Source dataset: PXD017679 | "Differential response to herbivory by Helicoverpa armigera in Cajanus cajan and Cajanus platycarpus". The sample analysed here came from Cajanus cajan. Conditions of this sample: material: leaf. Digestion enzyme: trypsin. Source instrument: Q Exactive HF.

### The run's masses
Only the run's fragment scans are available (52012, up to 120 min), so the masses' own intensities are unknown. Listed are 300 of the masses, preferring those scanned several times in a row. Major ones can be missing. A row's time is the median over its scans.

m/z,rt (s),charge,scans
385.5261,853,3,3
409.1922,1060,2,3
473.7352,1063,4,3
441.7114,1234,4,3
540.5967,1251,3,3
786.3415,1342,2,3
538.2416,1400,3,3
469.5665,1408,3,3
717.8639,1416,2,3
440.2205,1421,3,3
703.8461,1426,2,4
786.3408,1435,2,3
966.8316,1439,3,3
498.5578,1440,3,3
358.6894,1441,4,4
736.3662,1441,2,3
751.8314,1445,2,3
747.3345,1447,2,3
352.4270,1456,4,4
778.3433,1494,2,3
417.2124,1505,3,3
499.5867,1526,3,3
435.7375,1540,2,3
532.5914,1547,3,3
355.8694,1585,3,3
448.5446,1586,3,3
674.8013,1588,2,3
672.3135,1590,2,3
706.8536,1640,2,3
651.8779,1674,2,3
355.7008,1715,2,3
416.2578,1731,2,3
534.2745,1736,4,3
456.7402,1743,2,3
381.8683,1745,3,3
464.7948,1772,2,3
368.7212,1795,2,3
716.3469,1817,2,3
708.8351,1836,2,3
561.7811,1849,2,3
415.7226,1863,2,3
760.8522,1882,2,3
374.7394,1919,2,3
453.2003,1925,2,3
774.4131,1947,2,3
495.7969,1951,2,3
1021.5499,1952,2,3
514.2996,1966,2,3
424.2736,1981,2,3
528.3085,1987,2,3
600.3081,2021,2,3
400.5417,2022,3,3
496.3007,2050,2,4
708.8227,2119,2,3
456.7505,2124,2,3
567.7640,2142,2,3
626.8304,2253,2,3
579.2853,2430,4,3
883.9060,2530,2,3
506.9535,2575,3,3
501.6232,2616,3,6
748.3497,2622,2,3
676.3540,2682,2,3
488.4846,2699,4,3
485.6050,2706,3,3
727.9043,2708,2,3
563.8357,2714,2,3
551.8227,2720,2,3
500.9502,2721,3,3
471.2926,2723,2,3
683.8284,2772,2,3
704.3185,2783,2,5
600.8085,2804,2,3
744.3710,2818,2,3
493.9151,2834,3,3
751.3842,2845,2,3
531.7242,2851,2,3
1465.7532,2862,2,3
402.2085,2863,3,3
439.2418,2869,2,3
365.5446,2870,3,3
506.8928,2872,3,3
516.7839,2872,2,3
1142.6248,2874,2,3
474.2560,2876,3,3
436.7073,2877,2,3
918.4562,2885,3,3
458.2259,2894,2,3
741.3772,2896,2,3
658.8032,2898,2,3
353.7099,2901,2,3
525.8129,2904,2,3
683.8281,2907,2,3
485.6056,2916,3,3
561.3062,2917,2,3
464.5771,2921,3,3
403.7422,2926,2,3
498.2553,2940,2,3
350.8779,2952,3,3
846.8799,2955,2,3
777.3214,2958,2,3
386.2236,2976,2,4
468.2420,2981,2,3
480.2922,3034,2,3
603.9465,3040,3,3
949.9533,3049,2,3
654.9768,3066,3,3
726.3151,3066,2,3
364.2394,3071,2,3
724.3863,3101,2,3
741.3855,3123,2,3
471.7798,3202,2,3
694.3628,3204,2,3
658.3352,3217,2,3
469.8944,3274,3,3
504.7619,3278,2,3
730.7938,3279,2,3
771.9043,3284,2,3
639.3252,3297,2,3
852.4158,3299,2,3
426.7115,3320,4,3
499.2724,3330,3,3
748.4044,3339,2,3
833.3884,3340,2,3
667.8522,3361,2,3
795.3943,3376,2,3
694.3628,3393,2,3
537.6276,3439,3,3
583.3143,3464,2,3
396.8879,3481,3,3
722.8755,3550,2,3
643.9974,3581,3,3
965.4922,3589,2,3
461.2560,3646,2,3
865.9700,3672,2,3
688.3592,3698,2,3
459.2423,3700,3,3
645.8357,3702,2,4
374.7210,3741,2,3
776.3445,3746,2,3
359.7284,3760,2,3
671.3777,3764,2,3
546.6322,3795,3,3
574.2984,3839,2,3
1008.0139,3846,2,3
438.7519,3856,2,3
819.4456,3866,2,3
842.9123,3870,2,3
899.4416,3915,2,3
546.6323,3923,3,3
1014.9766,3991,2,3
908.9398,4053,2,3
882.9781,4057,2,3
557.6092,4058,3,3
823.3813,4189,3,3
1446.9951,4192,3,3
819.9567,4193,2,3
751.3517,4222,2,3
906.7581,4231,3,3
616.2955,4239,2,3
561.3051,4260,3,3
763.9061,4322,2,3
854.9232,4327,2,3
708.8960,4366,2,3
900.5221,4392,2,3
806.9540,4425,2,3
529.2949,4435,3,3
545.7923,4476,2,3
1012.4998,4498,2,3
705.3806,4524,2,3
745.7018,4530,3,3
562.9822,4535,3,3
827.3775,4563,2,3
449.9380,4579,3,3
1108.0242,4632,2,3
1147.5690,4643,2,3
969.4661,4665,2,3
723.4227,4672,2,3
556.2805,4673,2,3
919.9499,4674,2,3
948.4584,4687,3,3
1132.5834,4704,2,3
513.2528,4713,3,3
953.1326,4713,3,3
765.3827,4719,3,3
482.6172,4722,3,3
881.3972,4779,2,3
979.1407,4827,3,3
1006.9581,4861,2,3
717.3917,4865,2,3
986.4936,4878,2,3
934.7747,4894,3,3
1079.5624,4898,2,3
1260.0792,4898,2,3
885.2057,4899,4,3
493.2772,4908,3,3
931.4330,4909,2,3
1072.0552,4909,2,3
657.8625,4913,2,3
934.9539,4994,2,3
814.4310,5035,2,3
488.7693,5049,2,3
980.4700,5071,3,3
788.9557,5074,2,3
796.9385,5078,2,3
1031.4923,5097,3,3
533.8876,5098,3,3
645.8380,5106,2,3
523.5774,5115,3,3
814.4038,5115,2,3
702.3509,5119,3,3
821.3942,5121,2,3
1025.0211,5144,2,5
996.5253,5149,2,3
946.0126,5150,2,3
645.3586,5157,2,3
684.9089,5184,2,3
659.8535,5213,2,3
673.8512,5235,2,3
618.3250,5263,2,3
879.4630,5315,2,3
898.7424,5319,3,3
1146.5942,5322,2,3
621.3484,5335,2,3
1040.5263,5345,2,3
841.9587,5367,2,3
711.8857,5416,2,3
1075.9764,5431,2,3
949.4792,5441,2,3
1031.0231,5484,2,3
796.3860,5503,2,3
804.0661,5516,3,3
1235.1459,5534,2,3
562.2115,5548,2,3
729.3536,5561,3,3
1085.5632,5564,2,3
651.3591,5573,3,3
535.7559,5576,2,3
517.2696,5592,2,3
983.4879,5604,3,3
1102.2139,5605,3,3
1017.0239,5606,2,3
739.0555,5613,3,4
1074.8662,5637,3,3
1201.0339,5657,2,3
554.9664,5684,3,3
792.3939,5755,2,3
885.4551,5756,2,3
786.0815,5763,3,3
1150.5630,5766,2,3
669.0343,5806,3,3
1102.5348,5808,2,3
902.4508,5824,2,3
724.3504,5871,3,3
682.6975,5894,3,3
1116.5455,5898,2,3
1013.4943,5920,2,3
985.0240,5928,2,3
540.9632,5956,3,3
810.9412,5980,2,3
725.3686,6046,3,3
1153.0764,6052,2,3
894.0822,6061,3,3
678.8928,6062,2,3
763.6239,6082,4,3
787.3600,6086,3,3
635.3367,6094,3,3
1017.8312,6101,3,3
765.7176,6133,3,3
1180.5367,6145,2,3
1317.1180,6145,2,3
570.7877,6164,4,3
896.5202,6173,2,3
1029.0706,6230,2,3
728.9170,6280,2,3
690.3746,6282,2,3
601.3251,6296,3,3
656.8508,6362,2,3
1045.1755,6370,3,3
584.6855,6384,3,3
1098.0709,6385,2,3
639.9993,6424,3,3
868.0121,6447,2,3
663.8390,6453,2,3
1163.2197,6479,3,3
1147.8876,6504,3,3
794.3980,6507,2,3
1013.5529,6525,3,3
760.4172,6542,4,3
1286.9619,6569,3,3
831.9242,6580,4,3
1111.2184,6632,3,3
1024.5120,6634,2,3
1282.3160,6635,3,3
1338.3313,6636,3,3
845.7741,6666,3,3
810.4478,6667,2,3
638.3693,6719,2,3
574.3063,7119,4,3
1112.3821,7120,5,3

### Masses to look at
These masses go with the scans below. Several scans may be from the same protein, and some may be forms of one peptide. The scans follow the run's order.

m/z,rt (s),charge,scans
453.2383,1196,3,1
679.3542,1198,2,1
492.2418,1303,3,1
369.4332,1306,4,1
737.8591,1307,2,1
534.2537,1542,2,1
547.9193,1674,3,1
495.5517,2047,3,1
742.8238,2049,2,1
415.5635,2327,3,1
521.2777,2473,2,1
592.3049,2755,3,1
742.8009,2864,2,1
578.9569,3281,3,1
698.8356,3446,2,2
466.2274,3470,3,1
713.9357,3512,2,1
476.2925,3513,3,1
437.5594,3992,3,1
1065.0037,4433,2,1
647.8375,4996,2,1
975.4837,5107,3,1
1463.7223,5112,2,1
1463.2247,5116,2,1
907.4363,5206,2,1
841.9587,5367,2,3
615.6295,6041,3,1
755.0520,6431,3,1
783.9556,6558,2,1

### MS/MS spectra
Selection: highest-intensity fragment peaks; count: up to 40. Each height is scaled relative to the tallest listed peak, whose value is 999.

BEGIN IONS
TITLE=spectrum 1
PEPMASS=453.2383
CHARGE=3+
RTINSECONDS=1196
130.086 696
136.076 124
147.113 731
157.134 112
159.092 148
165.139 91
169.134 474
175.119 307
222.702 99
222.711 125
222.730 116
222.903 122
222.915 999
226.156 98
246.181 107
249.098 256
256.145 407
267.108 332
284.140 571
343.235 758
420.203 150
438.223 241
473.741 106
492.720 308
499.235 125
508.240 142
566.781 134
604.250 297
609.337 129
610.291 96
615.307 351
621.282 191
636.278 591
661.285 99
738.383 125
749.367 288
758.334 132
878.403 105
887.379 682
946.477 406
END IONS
Assignments: 343.235 is y3, 147.113 is y1, 130.086 is y1-NH3, 284.140 is int(PW), 256.145 is int(PW-CO), 946.477 is y8, 615.307 is y10^2, 267.108 is int(HE), 749.367 is b6, 249.098 is int(HE-H2O), 438.223 is y7^2, 621.282 is int(PWAHE), 159.092 is imm W, 508.240 is b8^2, 566.781 is y9^2, 758.334 is int(PWAHEH), 609.337 is y5, 738.383 is y6, 499.235 is b8-H2O^2, 246.181 is y2, 473.741 is y8^2, 226.156 is b2
Likeliest peptide: KPWAHEHEPVK
Assignment confidence: 0.99

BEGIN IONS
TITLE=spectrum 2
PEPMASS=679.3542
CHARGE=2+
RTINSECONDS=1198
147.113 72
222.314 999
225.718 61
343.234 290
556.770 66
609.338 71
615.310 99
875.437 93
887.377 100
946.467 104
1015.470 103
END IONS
The same neutral mass as scan 1, in a different charge state and at about the same time. Recurring here: scan 1's y1, y3, y5, y8 and y10^2.
Assignments: 343.234 is y3, 946.467 is y8, 1015.470 is b8, 615.310 is y10^2, 875.437 is y7, 147.113 is y1, 609.338 is y5, 556.770 is b9^2
Likeliest peptide: KPWAHEHEPVK
Assignment confidence: 0.99

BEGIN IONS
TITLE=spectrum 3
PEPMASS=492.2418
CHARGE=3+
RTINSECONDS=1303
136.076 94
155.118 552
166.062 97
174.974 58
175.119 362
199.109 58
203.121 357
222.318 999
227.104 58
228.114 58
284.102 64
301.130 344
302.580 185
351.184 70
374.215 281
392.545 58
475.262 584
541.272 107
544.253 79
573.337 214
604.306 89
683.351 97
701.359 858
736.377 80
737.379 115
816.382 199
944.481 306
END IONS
Assignments: 701.359 is y7, 475.262 is y5, 175.119 is y1, 203.121 is a2, 301.130 is int(YH), 944.481 is y9, 374.215 is y4, 816.382 is y8, 541.272 is y10^2, 683.351 is y7-H2O, 136.076 is imm Y, 604.306 is y6, 544.253 is int(YHKD), 351.184 is y7^2, 227.104 is int(PE), 199.109 is int(PE-CO)
Likeliest peptide: VMYHKDPETGAAR
Assignment confidence: 0.99

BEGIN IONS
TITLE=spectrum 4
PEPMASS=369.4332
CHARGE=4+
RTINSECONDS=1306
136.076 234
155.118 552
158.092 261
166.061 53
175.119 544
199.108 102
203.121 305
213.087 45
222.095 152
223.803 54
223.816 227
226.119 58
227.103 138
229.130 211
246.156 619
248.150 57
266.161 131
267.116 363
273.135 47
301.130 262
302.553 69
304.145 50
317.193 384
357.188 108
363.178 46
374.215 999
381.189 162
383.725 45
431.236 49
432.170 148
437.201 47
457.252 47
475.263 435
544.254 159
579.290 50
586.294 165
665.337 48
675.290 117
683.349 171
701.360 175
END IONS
The same neutral mass as scan 3, at another charge and at about the same time. The peaks in common include scan 3's y1, y4, y5 and y7.
Assignments: 374.215 is y4, 246.156 is y2, 175.119 is y1, 475.263 is y5, 317.193 is y3, 203.121 is a2, 301.130 is int(YH), 158.092 is y1-NH3, 136.076 is imm Y, 229.130 is y2-NH3, 701.360 is y7, 683.349 is y7-H2O, 586.294 is y6-H2O, 381.189 is int(HKD), 544.254 is int(YHKD), 432.170 is int(MYH), 227.103 is int(PE), 266.161 is int(HK), 357.188 is y4-NH3, 199.108 is int(PE-CO), 273.135 is int(YH-CO), 457.252 is y5-H2O, 213.087 is int(DP)
Likeliest peptide: VMYHKDPETGAAR
Assignment confidence: 0.99

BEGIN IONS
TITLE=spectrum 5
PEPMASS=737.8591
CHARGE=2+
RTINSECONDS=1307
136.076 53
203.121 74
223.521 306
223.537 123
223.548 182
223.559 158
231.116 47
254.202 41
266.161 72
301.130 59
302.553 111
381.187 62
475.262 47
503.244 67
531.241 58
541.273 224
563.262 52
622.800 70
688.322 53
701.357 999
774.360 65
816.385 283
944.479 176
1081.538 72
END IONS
Same neutral mass as scan 3, at another charge and at about the same time. Shared peaks include scan 3's y5, y7, y8, y9 and y10^2.
Assignments: 701.357 is y7, 816.385 is y8, 541.273 is y10^2, 944.479 is y9, 203.121 is a2, 266.161 is int(HK), 1081.538 is y10, 622.800 is y11^2, 503.244 is a4, 774.360 is b6, 381.187 is int(HKD), 301.130 is int(YH), 531.241 is b4, 136.076 is imm Y, 688.322 is y12^2, 231.116 is b2, 475.262 is y5
Likeliest peptide: VMYHKDPETGAAR
Assignment confidence: 0.99

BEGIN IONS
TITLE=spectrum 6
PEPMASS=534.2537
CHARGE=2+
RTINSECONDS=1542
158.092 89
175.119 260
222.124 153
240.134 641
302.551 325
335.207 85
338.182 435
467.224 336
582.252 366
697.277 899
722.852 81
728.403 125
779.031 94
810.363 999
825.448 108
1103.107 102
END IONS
Assignments: 810.363 is y6, 697.277 is y5, 240.134 is b2-H2O, 338.182 is y2, 582.252 is y4, 467.224 is y3, 175.119 is y1, 158.092 is y1-NH3
Likeliest peptide: EKIDDEYR
Assignment confidence: 0.99

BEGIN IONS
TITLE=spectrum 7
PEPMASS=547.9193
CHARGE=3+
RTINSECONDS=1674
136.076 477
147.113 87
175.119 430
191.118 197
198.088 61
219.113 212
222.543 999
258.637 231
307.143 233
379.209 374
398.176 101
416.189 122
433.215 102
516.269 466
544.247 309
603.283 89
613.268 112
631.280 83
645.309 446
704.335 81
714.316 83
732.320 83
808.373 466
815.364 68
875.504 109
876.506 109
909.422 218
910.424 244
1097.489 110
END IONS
Assignments: 136.076 is imm Y, 516.269 is y4, 808.373 is y6, 645.309 is y5, 175.119 is y1, 379.209 is y3, 544.247 is b5, 910.424 is y7 isotope, 258.637 is y4^2, 909.422 is y7, 416.189 is b4, 613.268 is b6-H2O, 398.176 is b4-H2O, 603.283 is a6, 631.280 is b6, 732.320 is b7, 714.316 is b7-H2O, 704.335 is a7, 815.364 is b8-H2O
Likeliest peptide: RDGSQSTTYEHGFR isolated at M+1
Assignment confidence: 0.99

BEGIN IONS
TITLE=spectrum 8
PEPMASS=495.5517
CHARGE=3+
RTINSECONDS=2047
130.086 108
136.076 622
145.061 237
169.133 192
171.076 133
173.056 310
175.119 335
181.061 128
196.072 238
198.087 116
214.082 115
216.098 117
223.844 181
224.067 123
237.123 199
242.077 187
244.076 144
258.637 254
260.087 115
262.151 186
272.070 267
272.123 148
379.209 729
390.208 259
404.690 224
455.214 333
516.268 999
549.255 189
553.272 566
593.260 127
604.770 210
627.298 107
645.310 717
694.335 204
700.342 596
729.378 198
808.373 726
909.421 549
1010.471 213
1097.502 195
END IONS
Assignments: 516.268 is y4, 379.209 is y3, 808.373 is y6, 645.310 is y5, 136.076 is imm Y, 909.421 is y7, 175.119 is y1, 455.214 is y7^2, 173.056 is b2, 258.637 is y4^2, 145.061 is a2, 404.690 is y6^2, 1010.471 is y8, 604.770 is y10-NH3^2, 1097.502 is y9, 549.255 is y9^2, 242.077 is b3-H2O, 216.098 is int(SQ), 198.087 is int(SQ-H2O), 260.087 is b3, 627.298 is y5-H2O
Likeliest peptide: DGSQSTTYEHGFR
Assignment confidence: 0.99

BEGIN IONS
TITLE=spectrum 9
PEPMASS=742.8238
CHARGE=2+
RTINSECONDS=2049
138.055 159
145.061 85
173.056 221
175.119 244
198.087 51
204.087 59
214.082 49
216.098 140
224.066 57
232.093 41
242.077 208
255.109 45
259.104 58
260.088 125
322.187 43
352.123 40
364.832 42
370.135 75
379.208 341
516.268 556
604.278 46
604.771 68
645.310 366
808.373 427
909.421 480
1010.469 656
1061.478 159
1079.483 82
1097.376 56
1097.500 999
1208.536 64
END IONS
Same neutral mass as scan 8, in a different charge state and at about the same time. Recurring here: that scan's y1, y3, y4, y5, y6, y7, y8 and y9.
Assignments: 1097.500 is y9, 1010.469 is y8, 516.268 is y4, 909.421 is y7, 808.373 is y6, 645.310 is y5, 379.208 is y3, 175.119 is y1, 173.056 is b2, 242.077 is b3-H2O, 216.098 is int(SQ), 260.088 is b3, 145.061 is a2, 1079.483 is y9-H2O, 370.135 is b4-H2O, 604.771 is y10-NH3^2, 1208.536 is y10-NH3, 198.087 is int(SQ-H2O), 604.278 is y10-H2O^2, 322.187 is y2, 232.093 is a3
Likeliest peptide: DGSQSTTYEHGFR
Assignment confidence: 0.99

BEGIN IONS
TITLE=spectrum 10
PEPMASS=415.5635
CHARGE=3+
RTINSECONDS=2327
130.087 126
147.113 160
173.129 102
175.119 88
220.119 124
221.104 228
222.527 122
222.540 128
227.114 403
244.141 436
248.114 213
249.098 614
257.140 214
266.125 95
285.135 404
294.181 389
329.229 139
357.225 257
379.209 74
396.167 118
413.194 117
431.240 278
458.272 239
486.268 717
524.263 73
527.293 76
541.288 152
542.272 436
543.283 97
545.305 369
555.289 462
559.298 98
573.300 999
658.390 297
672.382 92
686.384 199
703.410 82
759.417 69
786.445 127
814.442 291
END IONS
Assignments: 573.300 is b5, 486.268 is b4, 555.289 is b5-H2O, 542.272 is y4-NH3, 244.141 is b2, 285.135 is int(HF), 227.114 is b2-NH3, 294.181 is y2, 545.305 is a5, 658.390 is a6, 814.442 is b7, 431.240 is y3, 357.225 is b3, 458.272 is a4, 257.140 is int(HF-CO), 686.384 is b6, 147.113 is y1, 541.288 is y4-H2O, 329.229 is a3, 786.445 is a7, 130.087 is y1-NH3, 413.194 is int(QHF), 559.298 is y4, 266.125 is int(QH), 672.382 is y5, 379.209 is int(LQH), 759.417 is y6
Likeliest peptide: SRLESLQHFK
Assignment confidence: 0.99

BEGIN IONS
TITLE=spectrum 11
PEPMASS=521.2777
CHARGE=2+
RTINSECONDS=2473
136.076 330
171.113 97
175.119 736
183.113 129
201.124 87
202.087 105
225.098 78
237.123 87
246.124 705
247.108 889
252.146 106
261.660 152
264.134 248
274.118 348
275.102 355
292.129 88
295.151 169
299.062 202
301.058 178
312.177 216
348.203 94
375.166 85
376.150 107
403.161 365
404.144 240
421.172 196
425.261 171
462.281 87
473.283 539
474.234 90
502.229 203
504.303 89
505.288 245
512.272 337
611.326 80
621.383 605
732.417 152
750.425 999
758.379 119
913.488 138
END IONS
Assignments: 750.425 is y6, 175.119 is y1, 621.383 is y5, 403.161 is b3-H2O, 275.102 is b2-NH3, 274.118 is b2-H2O, 512.272 is parent-H2O^2, 136.076 is imm Y, 264.134 is a2, 505.288 is y4-NH3, 404.144 is b3-NH3, 312.177 is y2, 502.229 is b4-H2O, 421.172 is b3, 425.261 is y3, 295.151 is y2-NH3, 261.660 is y4^2, 732.417 is y6-H2O, 913.488 is y7, 348.203 is int(PLH), 504.303 is y4-H2O, 292.129 is b2
Likeliest peptide: QYEVPLHR
Assignment confidence: 0.99

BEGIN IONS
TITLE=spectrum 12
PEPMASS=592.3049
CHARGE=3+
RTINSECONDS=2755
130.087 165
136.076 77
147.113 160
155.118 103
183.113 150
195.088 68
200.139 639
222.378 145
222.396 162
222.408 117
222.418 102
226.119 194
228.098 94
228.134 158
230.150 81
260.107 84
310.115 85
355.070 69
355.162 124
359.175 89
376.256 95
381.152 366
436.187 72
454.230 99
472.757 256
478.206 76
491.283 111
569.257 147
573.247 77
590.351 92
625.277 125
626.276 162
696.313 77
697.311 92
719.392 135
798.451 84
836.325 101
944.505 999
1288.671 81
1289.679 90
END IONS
Assignments: 944.505 is y8, 200.139 is a2, 472.757 is y8^2, 226.119 is int(PQ), 130.087 is y1-NH3, 147.113 is y1, 228.134 is b2, 569.257 is int(PQEVD), 719.392 is y6, 355.162 is int(PQE), 491.283 is y4, 454.230 is int(VPQE), 376.256 is y3, 590.351 is y5, 1289.679 is y12 isotope, 359.175 is b3, 260.107 is int(MQ), 1288.671 is y12, 230.150 is int(TK)
Likeliest peptide: NLMQGSTVPQEVDTKK
Assignment confidence: 0.99

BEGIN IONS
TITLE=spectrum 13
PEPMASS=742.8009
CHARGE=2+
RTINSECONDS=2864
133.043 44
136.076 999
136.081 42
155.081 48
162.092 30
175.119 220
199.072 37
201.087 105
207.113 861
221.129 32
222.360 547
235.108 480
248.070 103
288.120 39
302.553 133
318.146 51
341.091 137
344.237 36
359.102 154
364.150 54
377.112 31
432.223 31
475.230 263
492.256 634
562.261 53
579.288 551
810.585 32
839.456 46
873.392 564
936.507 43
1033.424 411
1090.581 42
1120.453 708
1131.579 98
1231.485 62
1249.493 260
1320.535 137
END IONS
Assignments: 136.076 is imm Y, 207.113 is a2, 1120.453 is y9, 492.256 is y4, 873.392 is y7, 579.288 is y5, 235.108 is b2, 1033.424 is y8, 475.230 is y4-NH3, 1249.493 is y10, 175.119 is y1, 359.102 is int(ESC(+57.02)-H2O), 1320.535 is y11, 201.087 is int(AE), 248.070 is int(SC(+57.02)), 1231.485 is y10-H2O, 364.150 is b3, 562.261 is y5-NH3, 318.146 is int(PGY), 155.081 is int(PG), 133.043 is imm C(cam), 288.120 is int(AES), 377.112 is int(ESC(+57.02))
Likeliest peptide: YAESC(+57.02)MYSPGYR isolated at M+1
Assignment confidence: 0.99

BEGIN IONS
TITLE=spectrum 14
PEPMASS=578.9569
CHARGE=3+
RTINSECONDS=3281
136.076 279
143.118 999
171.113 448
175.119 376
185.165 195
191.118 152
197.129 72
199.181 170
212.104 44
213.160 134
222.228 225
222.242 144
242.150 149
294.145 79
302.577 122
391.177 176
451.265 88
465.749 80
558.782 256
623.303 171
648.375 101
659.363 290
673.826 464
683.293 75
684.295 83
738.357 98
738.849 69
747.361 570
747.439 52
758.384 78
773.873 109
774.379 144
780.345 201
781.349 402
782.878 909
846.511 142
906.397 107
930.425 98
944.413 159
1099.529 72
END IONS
Assignments: 143.118 is a2, 782.878 is y13^2, 747.361 is y12^2, 673.826 is y11^2, 171.113 is b2, 175.119 is y1, 659.363 is y5, 136.076 is imm Y, 558.782 is y9^2, 623.303 is y10^2, 242.150 is b3, 774.379 is y13-H2O^2 isotope, 773.873 is y13-H2O^2, 738.357 is y12-H2O^2, 451.265 is y3, 465.749 is y7^2, 1099.529 is y9-NH3, 738.849 is y12-NH3^2
Likeliest peptide: GLAFTEGERDAHYLR
Assignment confidence: 0.99

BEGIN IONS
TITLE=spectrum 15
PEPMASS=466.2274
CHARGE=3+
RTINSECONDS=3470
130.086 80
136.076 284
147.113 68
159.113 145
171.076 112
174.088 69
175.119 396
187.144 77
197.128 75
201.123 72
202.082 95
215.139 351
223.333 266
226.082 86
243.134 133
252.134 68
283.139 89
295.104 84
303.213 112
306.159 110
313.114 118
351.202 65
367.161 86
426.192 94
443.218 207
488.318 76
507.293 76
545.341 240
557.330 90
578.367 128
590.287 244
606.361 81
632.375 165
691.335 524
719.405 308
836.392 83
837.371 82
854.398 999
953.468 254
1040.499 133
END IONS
Assignments: 854.398 is y6, 691.335 is y5, 175.119 is y1, 215.139 is a2, 136.076 is imm Y, 953.468 is y7, 590.287 is y4, 443.218 is y3, 243.134 is b2, 1040.499 is y8, 306.159 is y2, 202.082 is int(NS), 836.392 is y6-H2O, 837.371 is y6-NH3, 174.088 is int(NS-CO)
Likeliest peptide: IENSVYTFHMR
Assignment confidence: 0.99

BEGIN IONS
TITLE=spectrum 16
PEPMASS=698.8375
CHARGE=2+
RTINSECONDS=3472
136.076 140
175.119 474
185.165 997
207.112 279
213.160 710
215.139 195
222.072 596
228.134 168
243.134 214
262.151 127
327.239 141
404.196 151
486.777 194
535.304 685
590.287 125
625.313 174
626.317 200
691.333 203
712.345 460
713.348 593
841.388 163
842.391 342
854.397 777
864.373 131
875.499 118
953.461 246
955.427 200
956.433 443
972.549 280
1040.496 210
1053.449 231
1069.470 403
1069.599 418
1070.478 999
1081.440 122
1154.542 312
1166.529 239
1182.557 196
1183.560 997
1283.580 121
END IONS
The same neutral mass as scan 15, at another charge and at about the same time. Recurring here: scan 15's b2, y1, y4, y5, y6, y7 and y8.
Assignments: 854.397 is y6, 175.119 is y1, 1154.542 is y9, 953.461 is y7, 243.134 is b2, 1040.496 is y8, 691.333 is y5, 215.139 is a2, 136.076 is imm Y, 590.287 is y4, 1283.580 is y10
Likeliest peptide: IENSVYTFHMR
Assignment confidence: 0.99

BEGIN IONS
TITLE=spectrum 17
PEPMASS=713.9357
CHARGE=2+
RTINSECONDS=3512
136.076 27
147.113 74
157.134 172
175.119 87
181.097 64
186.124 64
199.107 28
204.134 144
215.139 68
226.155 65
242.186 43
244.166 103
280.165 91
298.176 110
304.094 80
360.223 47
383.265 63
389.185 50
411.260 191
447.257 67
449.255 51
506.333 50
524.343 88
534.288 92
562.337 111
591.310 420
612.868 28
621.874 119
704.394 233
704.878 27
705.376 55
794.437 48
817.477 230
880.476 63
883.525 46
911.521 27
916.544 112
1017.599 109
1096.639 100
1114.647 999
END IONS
Assignments: 1114.647 is y12, 591.310 is y7, 704.394 is y8, 817.477 is y9, 411.260 is int(PTVL), 157.134 is a2, 204.134 is y2, 621.874 is y13^2, 916.544 is y10, 298.176 is int(PTV), 1017.599 is y11, 1096.639 is y12-H2O, 534.288 is y6, 280.165 is int(PTV-H2O), 524.343 is int(PTVLI), 147.113 is y1, 447.257 is y5, 226.155 is int(KP), 181.097 is int(PT-H2O), 186.124 is y2-H2O, 383.265 is int(VLIG), 360.223 is y4, 242.186 is int(IK), 612.868 is y13-H2O^2, 199.107 is int(PT)
Likeliest peptide: AIKPTVLIGSSGVGK
Assignment confidence: 0.99

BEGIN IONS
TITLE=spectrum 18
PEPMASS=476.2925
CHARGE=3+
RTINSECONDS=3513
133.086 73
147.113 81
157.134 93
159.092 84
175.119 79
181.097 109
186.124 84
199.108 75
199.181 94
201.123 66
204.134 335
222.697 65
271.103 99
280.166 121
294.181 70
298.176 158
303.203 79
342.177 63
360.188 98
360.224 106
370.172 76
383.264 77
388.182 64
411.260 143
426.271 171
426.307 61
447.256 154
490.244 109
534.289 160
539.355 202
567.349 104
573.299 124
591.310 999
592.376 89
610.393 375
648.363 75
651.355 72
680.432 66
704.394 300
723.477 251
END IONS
The same neutral mass as scan 17, at another charge and at about the same time. Shared peaks include scan 17's y1, y2, y4, y5, y6, y7 and y8.
Assignments: 591.310 is y7, 610.393 is b6, 204.134 is y2, 704.394 is y8, 723.477 is b7, 426.271 is int(KPTV), 534.289 is y6, 298.176 is int(PTV), 447.256 is y5, 411.260 is int(PTVL), 573.299 is y7-H2O, 280.166 is int(PTV-H2O), 181.097 is int(PT-H2O), 360.224 is y4, 157.134 is a2, 592.376 is b6-H2O, 186.124 is y2-H2O, 147.113 is y1, 303.203 is y3, 383.264 is int(VLIG), 199.108 is int(PT), 201.123 is int(TV)
Likeliest peptide: AIKPTVLIGSSGVGK
Assignment confidence: 0.99

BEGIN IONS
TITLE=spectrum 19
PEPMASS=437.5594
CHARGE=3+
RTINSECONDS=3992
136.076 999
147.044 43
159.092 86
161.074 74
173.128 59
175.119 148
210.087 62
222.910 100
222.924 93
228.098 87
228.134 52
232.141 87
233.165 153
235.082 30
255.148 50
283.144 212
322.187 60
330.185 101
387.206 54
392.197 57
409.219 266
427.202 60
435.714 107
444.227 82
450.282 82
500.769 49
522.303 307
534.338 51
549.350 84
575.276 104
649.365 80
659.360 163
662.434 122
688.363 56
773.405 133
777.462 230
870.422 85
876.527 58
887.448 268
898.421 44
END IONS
Assignments: 136.076 is imm Y, 522.303 is y4, 887.448 is y7, 409.219 is y3, 283.144 is a2, 659.360 is y5, 175.119 is y1, 773.405 is y6, 435.714 is y7-NH3^2, 330.185 is y5^2, 870.422 is y7-NH3, 444.227 is y7^2, 322.187 is y2, 387.206 is y6^2, 228.134 is int(IN), 500.769 is y8^2
Likeliest peptide: YFINNHLSFR
Assignment confidence: 0.99
Another precursor seems to contribute: GMGSTVDLVFRK [z=3] - 450.282 is y3, 549.350 is y4, 662.434 is y5, 777.462 is y6, 876.527 is y7

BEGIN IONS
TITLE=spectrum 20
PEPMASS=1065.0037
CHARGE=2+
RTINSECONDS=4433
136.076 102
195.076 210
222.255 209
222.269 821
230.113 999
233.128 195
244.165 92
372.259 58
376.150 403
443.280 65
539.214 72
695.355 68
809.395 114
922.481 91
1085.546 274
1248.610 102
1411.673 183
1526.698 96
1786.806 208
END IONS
Assignments: 230.113 is b2, 376.150 is int(PYD), 1085.546 is y8, 1786.806 is y13, 1411.673 is y10, 809.395 is y6, 1248.610 is y9, 136.076 is imm Y, 1526.698 is y11, 244.165 is y2, 922.481 is y7, 539.214 is int(PYDY), 695.355 is y5, 372.259 is y3
Likeliest peptide: TQLPYDYYYLNYC(+57.02)KPK
Assignment confidence: 0.99

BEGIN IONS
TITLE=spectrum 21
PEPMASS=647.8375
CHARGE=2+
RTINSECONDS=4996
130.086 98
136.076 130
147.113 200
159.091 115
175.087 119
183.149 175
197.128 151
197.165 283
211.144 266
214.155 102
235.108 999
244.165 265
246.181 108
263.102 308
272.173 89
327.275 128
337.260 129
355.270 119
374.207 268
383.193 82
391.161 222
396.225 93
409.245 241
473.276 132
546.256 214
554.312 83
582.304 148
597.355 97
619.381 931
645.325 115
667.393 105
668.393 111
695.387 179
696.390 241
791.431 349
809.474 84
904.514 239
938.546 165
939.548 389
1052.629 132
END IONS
Assignments: 235.108 is a2, 619.381 is y5, 791.431 is y7, 263.102 is b2, 374.207 is int(PLY), 211.144 is int(PL), 409.245 is y3, 904.514 is y8, 391.161 is b3, 147.113 is y1, 183.149 is int(PL-CO), 473.276 is int(PLYV), 136.076 is imm Y, 246.181 is y2, 130.086 is y1-NH3, 383.193 is int(IGDP)
Likeliest peptide: DFQIGDPLYVK
Assignment confidence: 0.99

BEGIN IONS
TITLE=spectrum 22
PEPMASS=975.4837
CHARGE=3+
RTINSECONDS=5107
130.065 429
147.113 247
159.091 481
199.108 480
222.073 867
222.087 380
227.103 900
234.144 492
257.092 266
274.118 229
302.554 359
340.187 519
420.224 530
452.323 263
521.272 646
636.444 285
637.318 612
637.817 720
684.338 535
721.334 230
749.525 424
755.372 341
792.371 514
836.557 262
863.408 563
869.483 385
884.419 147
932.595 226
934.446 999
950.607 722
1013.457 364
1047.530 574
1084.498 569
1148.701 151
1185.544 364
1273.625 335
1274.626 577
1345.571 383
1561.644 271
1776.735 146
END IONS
Assignments: 950.607 is b9, 521.272 is y4, 1084.498 is y9, 684.338 is y5, 420.224 is y3, 234.144 is y2, 159.091 is imm W, 199.108 is int(PT), 749.525 is b7, 1345.571 is y11, 1013.457 is y8, 1185.544 is y10, 755.372 is y6, 636.444 is b6, 1561.644 is y13, 452.323 is b4, 836.557 is b8, 147.113 is y1, 274.118 is int(WS), 932.595 is b9-H2O, 1148.701 is b11, 884.419 is y7, 1776.735 is y15
Likeliest peptide: KPLILALSNPTSQSEC(+57.02)TAEEAYTWSK
Assignment confidence: 0.99

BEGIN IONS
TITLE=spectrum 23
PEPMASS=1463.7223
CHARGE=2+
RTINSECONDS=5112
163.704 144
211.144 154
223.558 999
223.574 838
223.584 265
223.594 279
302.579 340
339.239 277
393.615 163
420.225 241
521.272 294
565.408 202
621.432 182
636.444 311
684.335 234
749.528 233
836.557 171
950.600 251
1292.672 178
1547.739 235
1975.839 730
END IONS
Assignments: 636.444 is b6, 521.272 is y4, 339.239 is b3, 950.600 is b9, 420.225 is y3, 684.335 is y5, 749.528 is b7, 565.408 is b5, 621.432 is int(PLILAL), 836.557 is b8
Likeliest peptide: KPLILALSNPTSQSEC(+57.02)TAEEAYTWSK isolated at M+2
Assignment confidence: 0.90

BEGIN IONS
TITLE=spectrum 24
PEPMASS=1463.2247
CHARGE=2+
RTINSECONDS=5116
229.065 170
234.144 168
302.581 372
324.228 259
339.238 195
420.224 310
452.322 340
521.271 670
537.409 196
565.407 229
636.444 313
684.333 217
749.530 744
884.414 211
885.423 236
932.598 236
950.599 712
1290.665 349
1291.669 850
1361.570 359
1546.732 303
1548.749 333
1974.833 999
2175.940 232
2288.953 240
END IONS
Assignments: 1974.833 is y17, 749.530 is b7, 950.599 is b9, 521.271 is y4, 452.322 is b4, 636.444 is b6, 420.224 is y3, 324.228 is int(PLI), 932.598 is b9-H2O, 885.423 is y7 isotope, 565.407 is b5, 684.333 is y5, 884.414 is y7, 537.409 is a5, 339.238 is b3, 234.144 is y2
Likeliest peptide: KPLILALSNPTSQSEC(+57.02)TAEEAYTWSK isolated at M+1
Assignment confidence: 0.90

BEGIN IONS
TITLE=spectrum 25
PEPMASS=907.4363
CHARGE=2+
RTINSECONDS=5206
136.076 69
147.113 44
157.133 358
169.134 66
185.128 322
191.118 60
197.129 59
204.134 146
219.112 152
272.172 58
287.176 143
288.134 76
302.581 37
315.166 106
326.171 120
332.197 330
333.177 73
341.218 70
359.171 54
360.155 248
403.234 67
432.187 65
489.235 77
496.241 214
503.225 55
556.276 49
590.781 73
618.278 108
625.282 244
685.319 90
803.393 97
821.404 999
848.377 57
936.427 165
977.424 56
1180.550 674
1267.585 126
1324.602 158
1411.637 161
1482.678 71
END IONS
Assignments: 821.404 is y7, 1180.550 is y10, 157.133 is a2, 332.197 is b3, 185.128 is b2, 360.155 is int(PFD), 625.282 is y5, 496.241 is y4, 936.427 is y8, 1411.637 is y13, 1324.602 is y12, 219.112 is int(FA), 204.134 is y2, 1267.585 is y11, 326.171 is int(PVE), 618.278 is int(PVEYE), 315.166 is y3-H2O, 803.393 is y7-H2O, 685.319 is int(PFDPVE), 489.235 is int(PVEY), 590.781 is y10^2, 333.177 is y3, 1482.678 is y14, 136.076 is imm Y, 403.234 is b4, 169.134 is int(PV-CO), 191.118 is int(FA-CO), 197.129 is int(PV), 556.276 is int(PFDPV), 147.113 is y1
Likeliest peptide: AIFASGSPFDPVEYEGK
Assignment confidence: 0.99

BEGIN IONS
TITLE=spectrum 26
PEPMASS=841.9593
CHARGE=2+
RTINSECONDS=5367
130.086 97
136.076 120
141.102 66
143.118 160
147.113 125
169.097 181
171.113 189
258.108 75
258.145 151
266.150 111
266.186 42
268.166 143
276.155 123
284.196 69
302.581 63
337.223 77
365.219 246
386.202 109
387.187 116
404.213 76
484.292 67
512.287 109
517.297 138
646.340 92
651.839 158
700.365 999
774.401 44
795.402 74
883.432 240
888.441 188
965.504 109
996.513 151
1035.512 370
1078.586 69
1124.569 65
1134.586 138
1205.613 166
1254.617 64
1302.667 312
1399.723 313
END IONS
Assignments: 700.365 is y12^2, 1035.512 is y8, 1399.723 is y12, 1302.667 is y11, 365.219 is int(PPAV), 171.113 is b2, 888.441 is y7, 169.097 is int(PA), 1205.613 is y10, 143.118 is a2, 651.839 is y11^2, 258.145 is y2-H2O, 268.166 is int(PAV), 517.297 is y4, 1134.586 is y9, 147.113 is y1, 276.155 is y2, 387.187 is y3-NH3, 266.150 is int(PPA), 386.202 is y3-H2O, 512.287 is int(PPAVF), 130.086 is y1-NH3, 646.340 is y5, 404.213 is y3, 258.108 is int(QE), 284.196 is b3, 141.102 is int(PA-CO), 774.401 is y6, 266.186 is b3-H2O
Likeliest peptide: GLLPPAVFNQELQEK
Assignment confidence: 0.99

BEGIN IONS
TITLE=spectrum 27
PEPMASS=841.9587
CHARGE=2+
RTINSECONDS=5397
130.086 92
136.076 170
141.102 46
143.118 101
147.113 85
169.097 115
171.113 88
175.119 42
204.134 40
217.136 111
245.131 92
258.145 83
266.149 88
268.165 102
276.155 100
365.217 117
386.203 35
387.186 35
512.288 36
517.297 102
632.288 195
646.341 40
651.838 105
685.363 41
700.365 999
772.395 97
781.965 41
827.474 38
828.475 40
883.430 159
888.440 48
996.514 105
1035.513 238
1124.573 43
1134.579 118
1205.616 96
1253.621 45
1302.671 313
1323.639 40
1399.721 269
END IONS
Same precursor as scan 26. Shared peaks include that scan's y7, y8, y9, y10, y11, y11^2, y12 and y12^2.
Assignments: 700.365 is y12^2, 1302.671 is y11, 1399.721 is y12, 1035.513 is y8, 1134.579 is y9, 365.217 is int(PPAV), 169.097 is int(PA), 651.838 is y11^2, 268.165 is int(PAV), 517.297 is y4, 143.118 is a2, 276.155 is y2, 1205.616 is y10, 130.086 is y1-NH3, 171.113 is b2, 266.149 is int(PPA), 147.113 is y1, 258.145 is y2-H2O, 888.440 is y7, 141.102 is int(PA-CO), 646.341 is y5, 512.288 is int(PPAVF), 386.203 is y3-H2O, 387.186 is y3-NH3
Likeliest peptide: GLLPPAVFNQELQEK
Assignment confidence: 0.99

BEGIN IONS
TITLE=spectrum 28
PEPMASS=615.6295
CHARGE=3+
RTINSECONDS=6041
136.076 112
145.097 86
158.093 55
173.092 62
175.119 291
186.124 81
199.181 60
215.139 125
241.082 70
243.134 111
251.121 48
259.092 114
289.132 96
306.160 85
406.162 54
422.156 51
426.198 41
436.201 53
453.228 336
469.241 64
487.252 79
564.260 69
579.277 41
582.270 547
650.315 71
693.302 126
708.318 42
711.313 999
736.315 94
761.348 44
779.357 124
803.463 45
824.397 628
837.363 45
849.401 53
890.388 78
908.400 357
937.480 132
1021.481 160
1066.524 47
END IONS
Assignments: 711.313 is y5, 824.397 is y6, 582.270 is y4, 908.400 is b8, 453.228 is y3, 175.119 is y1, 1021.481 is b9, 937.480 is y7, 693.302 is y5-H2O, 215.139 is int(EL-CO), 779.357 is b7, 259.092 is int(EE), 136.076 is imm Y, 243.134 is int(EL), 289.132 is y2-NH3, 145.097 is a2, 306.160 is y2, 186.124 is int(GK), 487.252 is b5, 890.388 is b8-H2O, 650.315 is b6, 241.082 is int(EE-H2O), 564.260 is y4-H2O, 469.241 is y7^2, 173.092 is b2, 158.093 is y1-NH3, 406.162 is int(EEF), 436.201 is y3-NH3, 422.156 is int(EYE), 1066.524 is y8, 761.348 is b7-H2O
Likeliest peptide: ATGKEYEELLEEFMR
Assignment confidence: 0.99

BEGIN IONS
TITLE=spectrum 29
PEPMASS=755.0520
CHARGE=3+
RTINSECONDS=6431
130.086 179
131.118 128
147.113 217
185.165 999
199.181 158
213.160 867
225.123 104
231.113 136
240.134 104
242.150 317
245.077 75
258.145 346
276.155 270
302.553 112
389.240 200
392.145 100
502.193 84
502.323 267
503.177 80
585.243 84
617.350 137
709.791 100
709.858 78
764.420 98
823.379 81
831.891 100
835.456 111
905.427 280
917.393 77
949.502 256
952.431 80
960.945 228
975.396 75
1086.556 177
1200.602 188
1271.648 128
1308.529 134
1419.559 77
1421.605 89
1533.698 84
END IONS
Assignments: 185.165 is a2, 213.160 is b2, 258.145 is y2-H2O, 242.150 is int(IQ), 905.427 is y15^2, 276.155 is y2, 502.323 is y4, 949.502 is y8, 960.945 is y16-NH3^2, 147.113 is y1, 389.240 is y3, 1200.602 is y10, 130.086 is y1-NH3, 1086.556 is y9, 617.350 is y5, 1271.648 is y11, 835.456 is y7, 392.145 is int(FED), 831.891 is y14^2, 764.420 is y6, 823.379 is y14-NH3^2, 709.858 is y12^2, 245.077 is int(ED)
Likeliest peptide: VLIQFEDFANHNAFDLLEK
Assignment confidence: 0.99

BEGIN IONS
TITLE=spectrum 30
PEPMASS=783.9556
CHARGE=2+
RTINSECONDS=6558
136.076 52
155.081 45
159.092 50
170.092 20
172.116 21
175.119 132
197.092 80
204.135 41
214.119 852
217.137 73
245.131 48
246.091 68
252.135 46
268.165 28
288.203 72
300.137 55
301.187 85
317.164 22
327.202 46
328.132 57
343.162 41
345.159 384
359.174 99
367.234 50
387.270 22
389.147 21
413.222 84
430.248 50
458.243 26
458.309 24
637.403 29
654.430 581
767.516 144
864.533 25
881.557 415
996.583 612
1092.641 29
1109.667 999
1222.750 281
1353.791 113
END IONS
Assignments: 1109.667 is y10, 214.119 is b2, 996.583 is y9, 654.430 is y6, 881.557 is y8, 345.159 is b3, 1222.750 is y11, 767.516 is y7, 175.119 is y1, 1353.791 is y12, 359.174 is int(NMI), 197.092 is b2-NH3, 217.137 is int(MI-CO), 288.203 is y2, 246.091 is int(NM), 328.132 is b3-NH3, 367.234 is int(PVAV), 430.248 is a4, 245.131 is int(MI), 343.162 is int(LDN), 1092.641 is y10-NH3, 637.403 is y6-NH3, 268.165 is int(PVA), 458.243 is b4, 864.533 is y8-NH3, 458.309 is y4, 317.164 is a3, 387.270 is y3
Likeliest peptide: VNMILDNLPVAVLR
Assignment confidence: 0.99

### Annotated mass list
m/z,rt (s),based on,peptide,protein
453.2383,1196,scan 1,KPWAHEHEPVK,Malic enzyme (A0A151RKB6)
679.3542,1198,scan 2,KPWAHEHEPVK,Malic enzyme (A0A151RKB6)
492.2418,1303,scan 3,VMYHKDPETGAAR,Transmembrane 9 superfamily member (A0A151SHU0)
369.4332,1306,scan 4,VMYHKDPETGAAR,Transmembrane 9 superfamily member (A0A151SHU0)
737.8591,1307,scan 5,VMYHKDPETGAAR,Transmembrane 9 superfamily member (A0A151SHU0)
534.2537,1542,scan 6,EKIDDEYR,Transmembrane 9 superfamily member (A0A151SHU0)
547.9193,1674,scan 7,RDGSQSTTYEHGFR isolated at M+1,Transmembrane 9 superfamily member (A0A151SHU0)
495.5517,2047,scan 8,DGSQSTTYEHGFR,Transmembrane 9 superfamily member (A0A151SHU0)
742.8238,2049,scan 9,DGSQSTTYEHGFR,Transmembrane 9 superfamily member (A0A151SHU0)
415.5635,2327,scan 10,SRLESLQHFK,Malic enzyme (A0A151RKB6)
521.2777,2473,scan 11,QYEVPLHR,Malic enzyme (A0A151RKB6)
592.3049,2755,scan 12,NLMQGSTVPQEVDTKK,Transmembrane 9 superfamily member (A0A151SHU0)
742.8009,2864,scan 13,YAESC(+57.02)MYSPGYR isolated at M+1,Malic enzyme (A0A151RKB6)
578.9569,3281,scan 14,GLAFTEGERDAHYLR,Malic enzyme (A0A151RKB6)
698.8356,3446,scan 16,IENSVYTFHMR,Transmembrane 9 superfamily member (A0A151SHU0)
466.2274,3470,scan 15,IENSVYTFHMR,Transmembrane 9 superfamily member (A0A151SHU0)
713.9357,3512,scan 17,AIKPTVLIGSSGVGK,Malic enzyme (A0A151RKB6)
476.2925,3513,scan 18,AIKPTVLIGSSGVGK,Malic enzyme (A0A151RKB6)
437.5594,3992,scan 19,YFINNHLSFR,Transmembrane 9 superfamily member (A0A151SHU0)
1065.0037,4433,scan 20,TQLPYDYYYLNYC(+57.02)KPK,Transmembrane 9 superfamily member (A0A151SHU0)
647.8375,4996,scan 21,DFQIGDPLYVK,Transmembrane 9 superfamily member (A0A151SHU0)
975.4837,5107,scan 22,KPLILALSNPTSQSEC(+57.02)TAEEAYTWSK,Malic enzyme (A0A151RKB6)
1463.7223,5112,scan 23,KPLILALSNPTSQSEC(+57.02)TAEEAYTWSK isolated at M+2,Malic enzyme (A0A151RKB6)
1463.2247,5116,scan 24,KPLILALSNPTSQSEC(+57.02)TAEEAYTWSK isolated at M+1,Malic enzyme (A0A151RKB6)
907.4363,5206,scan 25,AIFASGSPFDPVEYEGK,Malic enzyme (A0A151RKB6)
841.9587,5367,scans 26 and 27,GLLPPAVFNQELQEK,Malic enzyme (A0A151RKB6)
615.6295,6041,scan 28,ATGKEYEELLEEFMR,Malic enzyme (A0A151RKB6)
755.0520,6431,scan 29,VLIQFEDFANHNAFDLLEK,Malic enzyme (A0A151RKB6)
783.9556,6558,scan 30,VNMILDNLPVAVLR,Transmembrane 9 superfamily member (A0A151SHU0)

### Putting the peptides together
- Scans 1, 2, 10, 11, 13, 14, 17, 18, 22, 23, 24, 25, 26, 27, 28 and 29: 11 peptides of Malic enzyme (KK1_035616, A0A151RKB6). These scans cover residues 65-94, 102-109, 254-268, 278-296, 382-402, 410-424, 440-465, 468-484 and 578-589 of its 592 residues.
- Scans 3, 4, 5, 6, 7, 8, 9, 12, 15, 16, 19, 20, 21 and 30: 10 peptides of Transmembrane 9 superfamily member (KK1_000523, A0A151SHU0). These scans cover residues 36-46, 55-70, 88-98, 121-142, 145-158, 173-195 and 229-244 of its 640 residues.